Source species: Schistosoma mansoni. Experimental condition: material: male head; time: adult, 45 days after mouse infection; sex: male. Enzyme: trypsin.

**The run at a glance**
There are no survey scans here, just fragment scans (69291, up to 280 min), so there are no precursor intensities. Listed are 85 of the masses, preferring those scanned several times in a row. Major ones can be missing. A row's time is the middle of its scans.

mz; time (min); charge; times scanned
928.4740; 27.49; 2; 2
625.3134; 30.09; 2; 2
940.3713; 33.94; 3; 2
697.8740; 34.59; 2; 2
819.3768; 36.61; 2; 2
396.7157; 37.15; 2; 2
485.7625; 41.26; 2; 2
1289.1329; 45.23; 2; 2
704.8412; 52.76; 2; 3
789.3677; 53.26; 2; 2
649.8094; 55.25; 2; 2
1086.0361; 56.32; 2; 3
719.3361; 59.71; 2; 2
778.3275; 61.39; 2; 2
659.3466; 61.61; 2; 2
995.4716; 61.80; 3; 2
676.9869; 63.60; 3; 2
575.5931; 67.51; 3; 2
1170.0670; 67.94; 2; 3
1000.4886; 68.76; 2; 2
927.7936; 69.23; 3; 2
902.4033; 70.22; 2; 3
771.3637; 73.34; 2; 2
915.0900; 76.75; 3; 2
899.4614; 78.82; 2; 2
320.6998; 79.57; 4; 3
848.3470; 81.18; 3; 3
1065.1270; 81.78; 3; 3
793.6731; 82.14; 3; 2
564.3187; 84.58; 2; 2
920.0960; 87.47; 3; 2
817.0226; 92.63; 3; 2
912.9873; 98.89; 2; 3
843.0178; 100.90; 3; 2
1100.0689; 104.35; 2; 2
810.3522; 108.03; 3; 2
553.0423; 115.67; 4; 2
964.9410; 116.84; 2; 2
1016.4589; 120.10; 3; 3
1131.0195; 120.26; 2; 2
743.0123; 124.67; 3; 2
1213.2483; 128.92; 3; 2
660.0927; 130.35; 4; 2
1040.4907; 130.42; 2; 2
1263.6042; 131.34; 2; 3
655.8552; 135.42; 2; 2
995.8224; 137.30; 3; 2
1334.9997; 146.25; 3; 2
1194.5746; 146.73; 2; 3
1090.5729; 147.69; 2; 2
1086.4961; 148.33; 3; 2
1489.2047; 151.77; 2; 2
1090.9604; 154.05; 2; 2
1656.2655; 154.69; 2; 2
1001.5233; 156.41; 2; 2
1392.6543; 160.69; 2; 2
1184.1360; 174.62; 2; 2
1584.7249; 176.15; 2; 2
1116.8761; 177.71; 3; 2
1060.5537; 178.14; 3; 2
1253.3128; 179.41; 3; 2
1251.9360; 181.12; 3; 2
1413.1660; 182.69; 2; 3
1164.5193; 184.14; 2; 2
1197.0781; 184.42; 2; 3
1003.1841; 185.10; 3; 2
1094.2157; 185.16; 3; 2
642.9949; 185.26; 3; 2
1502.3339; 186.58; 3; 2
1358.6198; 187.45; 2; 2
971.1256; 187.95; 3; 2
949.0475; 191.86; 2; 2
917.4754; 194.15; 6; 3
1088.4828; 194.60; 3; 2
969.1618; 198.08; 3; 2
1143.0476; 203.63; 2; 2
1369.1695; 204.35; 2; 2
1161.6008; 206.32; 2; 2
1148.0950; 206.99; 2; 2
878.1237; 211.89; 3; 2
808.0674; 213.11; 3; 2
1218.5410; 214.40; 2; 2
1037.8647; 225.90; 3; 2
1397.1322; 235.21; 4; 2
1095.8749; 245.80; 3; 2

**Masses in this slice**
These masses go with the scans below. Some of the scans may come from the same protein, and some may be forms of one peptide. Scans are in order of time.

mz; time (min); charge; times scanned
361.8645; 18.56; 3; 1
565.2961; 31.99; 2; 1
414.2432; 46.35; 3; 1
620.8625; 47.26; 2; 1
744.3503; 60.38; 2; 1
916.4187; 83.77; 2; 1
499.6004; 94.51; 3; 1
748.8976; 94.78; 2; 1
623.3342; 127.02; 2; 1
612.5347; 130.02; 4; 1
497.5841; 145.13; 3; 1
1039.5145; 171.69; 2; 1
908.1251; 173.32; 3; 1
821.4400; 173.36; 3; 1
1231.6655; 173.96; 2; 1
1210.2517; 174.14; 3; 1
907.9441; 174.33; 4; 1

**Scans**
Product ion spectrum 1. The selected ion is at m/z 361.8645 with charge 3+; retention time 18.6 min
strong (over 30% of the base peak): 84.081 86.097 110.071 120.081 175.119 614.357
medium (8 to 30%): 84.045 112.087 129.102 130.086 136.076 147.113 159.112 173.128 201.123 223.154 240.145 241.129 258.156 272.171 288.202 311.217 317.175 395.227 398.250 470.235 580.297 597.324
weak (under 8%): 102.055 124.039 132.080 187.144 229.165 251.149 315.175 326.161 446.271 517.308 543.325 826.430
Best candidate: TRPDWRPR
Certainty: moderate, 80%
Lower-ranked matches: something unlisted (very low, 20%)
Protein: U1 small nuclear ribonucleoprotein 70 kDa (G4VEH2), if the peptide is right
Fragment assignments: {"y1 +R": 175.119, "y2 +P": 272.171, "y4 +WR": 614.357, "y6 +PD": 826.430, "b2 +TR": 258.156, "b4 +PD": 470.235, "y4-NH3": 597.324, "b2-H2O": 240.145, "b2-NH3": 241.129, "imm(R-NH3)": 112.087}

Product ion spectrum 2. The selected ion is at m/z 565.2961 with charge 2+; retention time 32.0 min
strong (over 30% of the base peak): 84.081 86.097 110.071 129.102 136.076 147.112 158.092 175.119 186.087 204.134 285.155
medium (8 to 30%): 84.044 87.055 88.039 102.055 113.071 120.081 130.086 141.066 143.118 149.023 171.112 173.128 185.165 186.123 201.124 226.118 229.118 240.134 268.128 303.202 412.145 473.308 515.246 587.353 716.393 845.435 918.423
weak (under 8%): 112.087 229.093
Best candidate: NAVEENGLVGK
Certainty: very high, 99%
Lower-ranked matches: nothing close
Protein: Lipase maturation factor (A0A3Q0KDM3)
Fragment assignments: {"y1 +K": 147.112, "y2 +G": 204.134, "y3 +V": 303.202, "y5 +GL": 473.308, "y6 +N": 587.353, "y7 +E": 716.393, "y8 +E": 845.435, "b2 +NA": 186.087, "b3 +V": 285.155, "y1-H2O": 129.102, "y1-NH3": 130.086, "y2-H2O": 186.123, "b3-NH3": 268.128, "a1": 87.055, "a2": 158.092, "internal AV-CO": 143.118, "internal AV": 171.112, "internal VE-CO": 201.124, "internal VE": 229.118, "imm(E-H2O)": 84.044, "imm(K-NH3)": 84.081, "imm(L/I)": 86.097, "imm(E)": 102.055}

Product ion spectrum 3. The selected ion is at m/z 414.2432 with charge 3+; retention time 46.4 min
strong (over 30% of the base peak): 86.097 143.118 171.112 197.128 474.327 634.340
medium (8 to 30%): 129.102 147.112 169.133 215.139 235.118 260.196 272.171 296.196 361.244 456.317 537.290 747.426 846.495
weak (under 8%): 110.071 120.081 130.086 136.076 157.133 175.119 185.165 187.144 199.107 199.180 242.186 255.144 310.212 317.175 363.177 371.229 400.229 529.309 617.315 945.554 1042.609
Best candidate: TPPVVIPHQPR
Certainty: very high, 99%
Lower-ranked matches: nothing close
Protein: Lipase maturation factor (A0A3Q0KDM3)
Fragment assignments: {"y1 +R": 175.119, "y2 +P": 272.171, "y3 +Q": 400.229, "y4 +H": 537.290, "y5 +P": 634.340, "y6 +I": 747.426, "y7 +V": 846.495, "y8 +V": 945.554, "y9 +P": 1042.609, "b2 +TP": 199.107, "y2-NH3": 255.144, "y5-NH3": 617.315, "a2": 171.112, "internal PVV": 296.196, "internal VIP": 310.212, "internal PHQ": 363.177, "imm(L/I)": 86.097, "imm(H)": 110.071}

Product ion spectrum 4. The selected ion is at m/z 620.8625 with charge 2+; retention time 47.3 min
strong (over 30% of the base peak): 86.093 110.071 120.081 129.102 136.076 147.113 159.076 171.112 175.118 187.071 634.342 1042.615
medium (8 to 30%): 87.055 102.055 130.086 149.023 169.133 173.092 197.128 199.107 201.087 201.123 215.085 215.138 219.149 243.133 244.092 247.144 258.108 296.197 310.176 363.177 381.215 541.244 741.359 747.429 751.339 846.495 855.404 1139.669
Same neutral mass as scan 3, in a different charge state. Shared peaks include that scan's b2, y1, y5, y6, y7 and y9.
Best candidate: TPPVVIPHQPR
Certainty: very high, 99%
Lower-ranked matches: nothing close
Protein: Lipase maturation factor (A0A3Q0KDM3)
Fragment assignments: {"y1 +R": 175.118, "y5": 634.342, "y6 +I": 747.429, "y7 +V": 846.495, "y9 +PV": 1042.615, "y10 +P": 1139.669, "b2 +TP": 199.107, "a2": 171.112, "internal PVV": 296.197, "internal PHQ": 363.177, "imm(H)": 110.071}
Looks chimeric with: DAAENSLC[+57.0215]AYK (2+), giving y1 147.113, b2 187.071, b3 258.108, y2 310.176, y3 381.215, y4 541.244, y6 741.359, y7 855.404

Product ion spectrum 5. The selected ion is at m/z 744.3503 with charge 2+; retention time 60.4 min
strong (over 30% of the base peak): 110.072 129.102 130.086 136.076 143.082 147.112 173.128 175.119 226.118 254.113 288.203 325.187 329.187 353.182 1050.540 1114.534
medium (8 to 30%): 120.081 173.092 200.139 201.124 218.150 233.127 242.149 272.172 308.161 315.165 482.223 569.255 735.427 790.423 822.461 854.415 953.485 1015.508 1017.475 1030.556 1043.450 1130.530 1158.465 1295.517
Best candidate: ATSNPYNTM[+15.9949]FVAR
Certainty: high, 90%
Lower-ranked matches: nothing close
Protein: U1 small nuclear ribonucleoprotein 70 kDa (G4VEH2)
Fragment assignments: {"y1 +R": 175.119, "y7": 854.415, "y8 +Y": 1017.475, "y9 +P": 1114.534, "b2 +AT": 173.092, "y7-CH4SO": 790.423, "y8-CH4SO": 953.485, "y9-CH4SO": 1050.540, "imm(F)": 120.081, "imm(Y)": 136.076}

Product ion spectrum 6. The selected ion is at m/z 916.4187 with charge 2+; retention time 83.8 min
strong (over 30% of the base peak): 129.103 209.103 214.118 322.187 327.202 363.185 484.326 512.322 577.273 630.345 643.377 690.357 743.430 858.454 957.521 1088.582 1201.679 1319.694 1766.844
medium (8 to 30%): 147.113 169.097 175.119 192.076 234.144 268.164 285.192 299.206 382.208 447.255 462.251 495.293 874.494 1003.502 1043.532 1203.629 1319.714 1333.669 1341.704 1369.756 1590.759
Best candidate: AHLYTYHFTDSFDSK
Certainty: high, 90%
Lower-ranked matches: nothing close
Protein: Lipase maturation factor (A0A3Q0KDM3)
Fragment assignments: {"y1 +K": 147.113, "y2 +S": 234.144, "b2 +AH": 209.103, "b3 +L": 322.187, "y1-H2O": 129.103}
Looks chimeric with: KGVNLPGAHVDLPAVSEK (2+), giving b3 285.192, y3 363.185, b5 512.322, y6 630.345, y7 743.430, y8 858.454, b9 874.494, y9 957.521, b11 1088.582, y13 1319.694, b14 1369.756

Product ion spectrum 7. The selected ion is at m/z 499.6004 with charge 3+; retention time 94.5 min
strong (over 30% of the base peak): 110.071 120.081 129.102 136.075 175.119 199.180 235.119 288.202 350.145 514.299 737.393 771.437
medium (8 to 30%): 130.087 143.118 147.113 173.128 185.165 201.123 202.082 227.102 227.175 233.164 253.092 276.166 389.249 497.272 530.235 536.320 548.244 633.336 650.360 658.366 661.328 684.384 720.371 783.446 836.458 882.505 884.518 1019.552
Best candidate: PHDPTIVSNFLTR
Certainty: very high, 99%
Lower-ranked matches: nothing close
Protein: Lipase maturation factor (A0A3Q0KDM3)
Fragment assignments: {"y1 +R": 175.119, "y2 +T": 276.166, "y3 +L": 389.249, "y4 +F": 536.320, "y5 +N": 650.360, "y6 +S": 737.393, "y7 +V": 836.458, "b2 +PH": 235.119, "b3 +D": 350.145, "b5 +PT": 548.244, "b6 +I": 661.328, "y5-NH3": 633.336, "y6-NH3": 720.371, "b5-H2O": 530.235, "internal SN": 202.082, "internal HD": 253.092, "imm(H)": 110.071, "imm(F)": 120.081}

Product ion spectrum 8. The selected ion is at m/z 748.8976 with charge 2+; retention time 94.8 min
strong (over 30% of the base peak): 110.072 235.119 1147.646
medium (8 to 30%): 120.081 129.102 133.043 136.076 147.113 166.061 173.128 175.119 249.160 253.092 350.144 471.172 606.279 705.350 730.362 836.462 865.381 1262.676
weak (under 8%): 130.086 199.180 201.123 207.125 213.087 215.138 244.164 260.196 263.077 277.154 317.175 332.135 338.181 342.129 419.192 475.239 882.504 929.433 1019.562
Same neutral mass as scan 7, at another charge and at about the same time. Recurring here: scan 7's b2, b3, y1 and y7.
Best candidate: PHDPTIVSNFLTR
Certainty: moderate, 80%
Lower-ranked matches: something unlisted (very low, 20%)
Protein: Lipase maturation factor (A0A3Q0KDM3), if the peptide is right
Fragment assignments: {"y1 +R": 175.119, "y7": 836.462, "y10 +PTI": 1147.646, "y11 +D": 1262.676, "b2 +PH": 235.119, "b3 +D": 350.144, "b3-H2O": 332.135, "a2": 207.125, "internal DP": 213.087, "internal TI": 215.138, "internal HD": 253.092, "imm(H)": 110.072, "imm(F)": 120.081}

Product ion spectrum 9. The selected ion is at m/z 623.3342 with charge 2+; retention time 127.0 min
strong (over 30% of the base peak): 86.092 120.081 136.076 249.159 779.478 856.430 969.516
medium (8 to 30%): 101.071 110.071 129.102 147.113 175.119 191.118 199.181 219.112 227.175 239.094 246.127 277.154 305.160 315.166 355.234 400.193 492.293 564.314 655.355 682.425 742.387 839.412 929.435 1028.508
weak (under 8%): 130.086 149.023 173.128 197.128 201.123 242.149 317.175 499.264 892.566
Best candidate: YIINSYGLFR
Certainty: very high, 99%
Lower-ranked matches: nothing close
Protein: Lipase maturation factor (A0A3Q0KDM3)
Fragment assignments: {"y1 +R": 175.119, "y4 +GLF": 492.293, "y5 +Y": 655.355, "y6 +S": 742.387, "y7 +N": 856.430, "y8 +I": 969.516, "b2 +YI": 277.154, "y2-NH3": 305.160, "a2": 249.159, "internal II-CO": 199.181, "internal II": 227.175, "internal INS": 315.166, "imm(F)": 120.081, "imm(Y)": 136.076}

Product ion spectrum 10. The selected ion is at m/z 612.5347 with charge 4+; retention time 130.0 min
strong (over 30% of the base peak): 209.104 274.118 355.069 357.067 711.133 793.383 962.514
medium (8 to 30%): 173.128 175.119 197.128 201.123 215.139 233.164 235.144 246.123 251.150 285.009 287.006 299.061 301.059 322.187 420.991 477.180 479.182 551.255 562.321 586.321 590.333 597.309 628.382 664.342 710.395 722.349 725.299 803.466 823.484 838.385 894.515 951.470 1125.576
Best candidate: AHLYTYHFTDSFDSKDWWK
Certainty: low, 60%
Lower-ranked matches: something unlisted (low, 40%)
Protein: Lipase maturation factor (A0A3Q0KDM3), if the peptide is right
Fragment assignments: {"b2 +AH": 209.104, "b3 +L": 322.187}

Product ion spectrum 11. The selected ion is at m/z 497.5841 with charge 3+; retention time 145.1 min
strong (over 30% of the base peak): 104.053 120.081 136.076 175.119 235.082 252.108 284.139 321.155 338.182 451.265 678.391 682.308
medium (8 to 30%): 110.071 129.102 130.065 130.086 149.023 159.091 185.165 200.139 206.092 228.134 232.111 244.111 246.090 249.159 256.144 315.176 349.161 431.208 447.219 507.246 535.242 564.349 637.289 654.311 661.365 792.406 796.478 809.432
Best candidate: NHPWFMNLIYR
Certainty: very high, 99%
Lower-ranked matches: nothing close
Protein: Lipase maturation factor (A0A3Q0KDM3)
Fragment assignments: {"y1 +R": 175.119, "y2 +Y": 338.182, "y3 +I": 451.265, "y4 +L": 564.349, "y5 +N": 678.391, "y6 +M": 809.432, "b2 +NH": 252.108, "b3 +P": 349.161, "b4 +W": 535.242, "b5 +F": 682.308, "y2-NH3": 321.155, "y5-NH3": 661.365, "y6-NH3": 792.406, "b2-NH3": 235.082, "a4": 507.246, "a5": 654.311, "internal NL-CO": 200.139, "internal NL": 228.134, "internal MN": 246.090, "internal PW-CO": 256.144, "internal PW": 284.139, "internal PWF": 431.208, "imm(M)": 104.053, "imm(H)": 110.071, "imm(F)": 120.081, "imm(Y)": 136.076, "imm(W)": 159.091}

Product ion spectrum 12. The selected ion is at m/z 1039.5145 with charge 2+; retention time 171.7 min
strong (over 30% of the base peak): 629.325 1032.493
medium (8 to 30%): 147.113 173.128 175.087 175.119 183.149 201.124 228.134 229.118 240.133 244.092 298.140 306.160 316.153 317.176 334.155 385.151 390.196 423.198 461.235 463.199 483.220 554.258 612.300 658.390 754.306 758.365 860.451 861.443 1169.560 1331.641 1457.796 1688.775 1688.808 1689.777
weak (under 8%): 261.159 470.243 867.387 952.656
Best candidate: not identified

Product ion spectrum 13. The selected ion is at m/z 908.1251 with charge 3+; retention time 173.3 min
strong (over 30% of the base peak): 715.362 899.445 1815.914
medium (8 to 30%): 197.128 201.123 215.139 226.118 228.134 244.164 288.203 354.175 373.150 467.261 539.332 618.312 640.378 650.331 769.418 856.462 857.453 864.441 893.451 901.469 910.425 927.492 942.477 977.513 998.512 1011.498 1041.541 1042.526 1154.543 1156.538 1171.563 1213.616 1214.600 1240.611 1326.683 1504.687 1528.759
Best candidate: KLPYTGVAQFLGEFEDASETPAPVR
Certainty: high, 90%
Lower-ranked matches: nothing close
Protein: U1 small nuclear ribonucleoprotein 70 kDa (G4VEH2)
Fragment assignments: {"y5": 539.332, "y6 +T": 640.378, "y7 +E": 769.418, "y8 +S": 856.462, "y9 +A": 927.492, "y10 +D": 1042.526, "y11 +E": 1171.563, "y14 +GEF": 1504.687, "y11-NH3": 1154.543, "internal GVA": 228.134}

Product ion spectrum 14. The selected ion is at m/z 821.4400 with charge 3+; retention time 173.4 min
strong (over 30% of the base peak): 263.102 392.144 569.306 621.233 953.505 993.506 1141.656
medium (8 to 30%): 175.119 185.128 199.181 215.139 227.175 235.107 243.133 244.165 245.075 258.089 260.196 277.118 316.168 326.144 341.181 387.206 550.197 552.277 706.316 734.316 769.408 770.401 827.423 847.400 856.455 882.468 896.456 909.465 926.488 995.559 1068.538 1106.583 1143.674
Best candidate: LLNQQTEVLELLDPSSLPNNPK
Certainty: high, 90%
Lower-ranked matches: nothing close
Protein: Lipase maturation factor (A0A3Q0KDM3)
Fragment assignments: {"y2 +PK": 244.165, "y5 +PNN": 569.306, "y7 +SL": 769.408, "y8 +S": 856.455, "y9 +P": 953.505, "y10 +D": 1068.538, "b2 +LL": 227.175, "b7": 827.423, "b8 +V": 926.488, "y3-NH3": 341.181, "y5-NH3": 552.277, "b8-NH3": 909.465, "a2": 199.181, "internal PNN": 326.144}

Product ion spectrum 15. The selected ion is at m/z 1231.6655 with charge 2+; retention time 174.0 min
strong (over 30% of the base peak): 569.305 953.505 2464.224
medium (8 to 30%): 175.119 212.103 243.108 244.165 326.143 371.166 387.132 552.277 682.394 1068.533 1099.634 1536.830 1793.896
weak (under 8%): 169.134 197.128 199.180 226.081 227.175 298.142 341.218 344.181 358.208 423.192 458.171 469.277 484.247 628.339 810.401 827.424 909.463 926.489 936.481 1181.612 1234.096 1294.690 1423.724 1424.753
Same neutral mass as scan 14, at another charge. Recurring here: that scan's b2, b7, b8, y2, y5, y9 and y10.
Best candidate: LLNQQTEVLELLDPSSLPNNPK
Certainty: very high, 99%
Lower-ranked matches: nothing close
Protein: Lipase maturation factor (A0A3Q0KDM3)
Fragment assignments: {"y2 +PK": 244.165, "y3 +N": 358.208, "y5 +PN": 569.305, "y6 +L": 682.394, "y9 +PSS": 953.505, "y10 +D": 1068.533, "y11 +L": 1181.612, "y12 +L": 1294.690, "y13 +E": 1423.724, "y14 +L": 1536.830, "b2 +LL": 227.175, "b3 +N": 341.218, "b4 +Q": 469.277, "b7 +QTE": 827.424, "b8 +V": 926.489, "y5-NH3": 552.277, "y9-NH3": 936.481, "b7-NH3": 810.401, "b8-NH3": 909.463, "a2": 199.180, "internal PN": 212.103, "internal NQ": 243.108, "internal PNN": 326.143, "internal NQQ": 371.166, "internal LNQQ": 484.247}

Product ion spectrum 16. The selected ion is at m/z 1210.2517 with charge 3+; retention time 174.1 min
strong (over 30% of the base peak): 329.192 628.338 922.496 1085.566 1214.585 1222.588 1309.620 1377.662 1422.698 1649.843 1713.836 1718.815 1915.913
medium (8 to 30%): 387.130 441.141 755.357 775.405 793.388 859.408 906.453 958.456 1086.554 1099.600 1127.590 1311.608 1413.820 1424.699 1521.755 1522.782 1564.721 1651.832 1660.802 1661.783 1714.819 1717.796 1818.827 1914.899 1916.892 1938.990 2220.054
Best candidate: M[+15.9949]TGVGGRPELILEAASDPTGPWYEYGFNFKPGR
Certainty: high, 90%
Lower-ranked matches: nothing close
Protein: Lipase maturation factor (A0A3Q0KDM3)
Fragment assignments: {"y3 +PGR": 329.192, "y8": 922.496, "y9 +Y": 1085.566, "y10 +E": 1214.585, "y11 +Y": 1377.662, "y13 +PW": 1660.802, "y14 +G": 1717.796, "y14^2": 859.408, "y15 +T": 1818.827, "y16 +P": 1915.913, "y16^2": 958.456, "b11": 1127.590, "b17": 1713.836, "b8-NH3": 755.357, "b17-CH4SO": 1649.843, "b32-H2O^2": 1718.815}

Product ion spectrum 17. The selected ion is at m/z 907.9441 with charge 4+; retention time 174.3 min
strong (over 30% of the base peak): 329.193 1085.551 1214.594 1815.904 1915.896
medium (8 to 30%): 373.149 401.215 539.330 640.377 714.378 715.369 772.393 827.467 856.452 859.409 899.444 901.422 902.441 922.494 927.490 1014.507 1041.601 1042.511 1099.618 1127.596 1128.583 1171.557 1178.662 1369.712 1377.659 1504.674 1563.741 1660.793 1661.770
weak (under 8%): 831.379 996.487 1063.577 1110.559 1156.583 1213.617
The same neutral mass as scan 16, at another charge and at about the same time. Recurring here: that scan's y3, y8, y9, y10, y11, y13, y14^2 and y16.
Best candidate: M[+15.9949]TGVGGRPELILEAASDPTGPWYEYGFNFKPGR
Certainty: high, 90%
Lower-ranked matches: nothing close
Protein: Lipase maturation factor (A0A3Q0KDM3)
Fragment assignments: {"y3 +PGR": 329.193, "y8": 922.494, "y9 +Y": 1085.551, "y10 +E": 1214.594, "y11 +Y": 1377.659, "y12 +W": 1563.741, "y13 +P": 1660.793, "y14^2 +G": 859.409, "y16 +PT": 1915.896, "b9": 901.422, "b10 +L": 1014.507, "b11 +I": 1127.596, "b13 +LE": 1369.712, "b10-H2O": 996.487, "b11-NH3": 1110.559}

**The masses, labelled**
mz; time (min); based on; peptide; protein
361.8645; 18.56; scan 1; TRPDWRPR (uncertain); U1 small nuclear ribonucleoprotein 70 kDa (G4VEH2), if the peptide is right
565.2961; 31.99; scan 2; NAVEENGLVGK; Lipase maturation factor (A0A3Q0KDM3)
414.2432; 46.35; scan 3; TPPVVIPHQPR; Lipase maturation factor (A0A3Q0KDM3)
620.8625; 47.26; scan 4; TPPVVIPHQPR; Lipase maturation factor (A0A3Q0KDM3)
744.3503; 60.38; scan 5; ATSNPYNTM[+15.9949]FVAR; U1 small nuclear ribonucleoprotein 70 kDa (G4VEH2)
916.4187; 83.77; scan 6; AHLYTYHFTDSFDSK; Lipase maturation factor (A0A3Q0KDM3)
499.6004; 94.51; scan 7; PHDPTIVSNFLTR; Lipase maturation factor (A0A3Q0KDM3)
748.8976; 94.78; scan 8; PHDPTIVSNFLTR (uncertain); Lipase maturation factor (A0A3Q0KDM3), if the peptide is right
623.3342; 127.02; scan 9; YIINSYGLFR; Lipase maturation factor (A0A3Q0KDM3)
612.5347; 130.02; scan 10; AHLYTYHFTDSFDSKDWWK (uncertain); Lipase maturation factor (A0A3Q0KDM3), if the peptide is right
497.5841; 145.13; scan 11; NHPWFMNLIYR; Lipase maturation factor (A0A3Q0KDM3)
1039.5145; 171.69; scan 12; not assigned; -
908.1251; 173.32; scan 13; KLPYTGVAQFLGEFEDASETPAPVR; U1 small nuclear ribonucleoprotein 70 kDa (G4VEH2)
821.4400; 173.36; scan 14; LLNQQTEVLELLDPSSLPNNPK; Lipase maturation factor (A0A3Q0KDM3)
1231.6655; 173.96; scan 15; LLNQQTEVLELLDPSSLPNNPK; Lipase maturation factor (A0A3Q0KDM3)
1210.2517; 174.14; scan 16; M[+15.9949]TGVGGRPELILEAASDPTGPWYEYGFNFKPGR; Lipase maturation factor (A0A3Q0KDM3)
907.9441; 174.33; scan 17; M[+15.9949]TGVGGRPELILEAASDPTGPWYEYGFNFKPGR; Lipase maturation factor (A0A3Q0KDM3)

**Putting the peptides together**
- Scans 2, 3, 4, 6, 7, 9, 11, 14, 15, 16 and 17: 8 peptides of Lipase maturation factor (A0A3Q0KDM3). These scans cover residues 426-435, 437-469, 473-483, 498-530, 534-548, 572-582 and 587-599 of its 642 residues. Scans 8 and 10 may belong here too.
- Scans 5 and 13: 2 peptides of U1 small nuclear ribonucleoprotein 70 kDa (G4VEH2). These scans cover residues 33-57 and 95-107 of its 307 residues. Scan 1 may belong here too.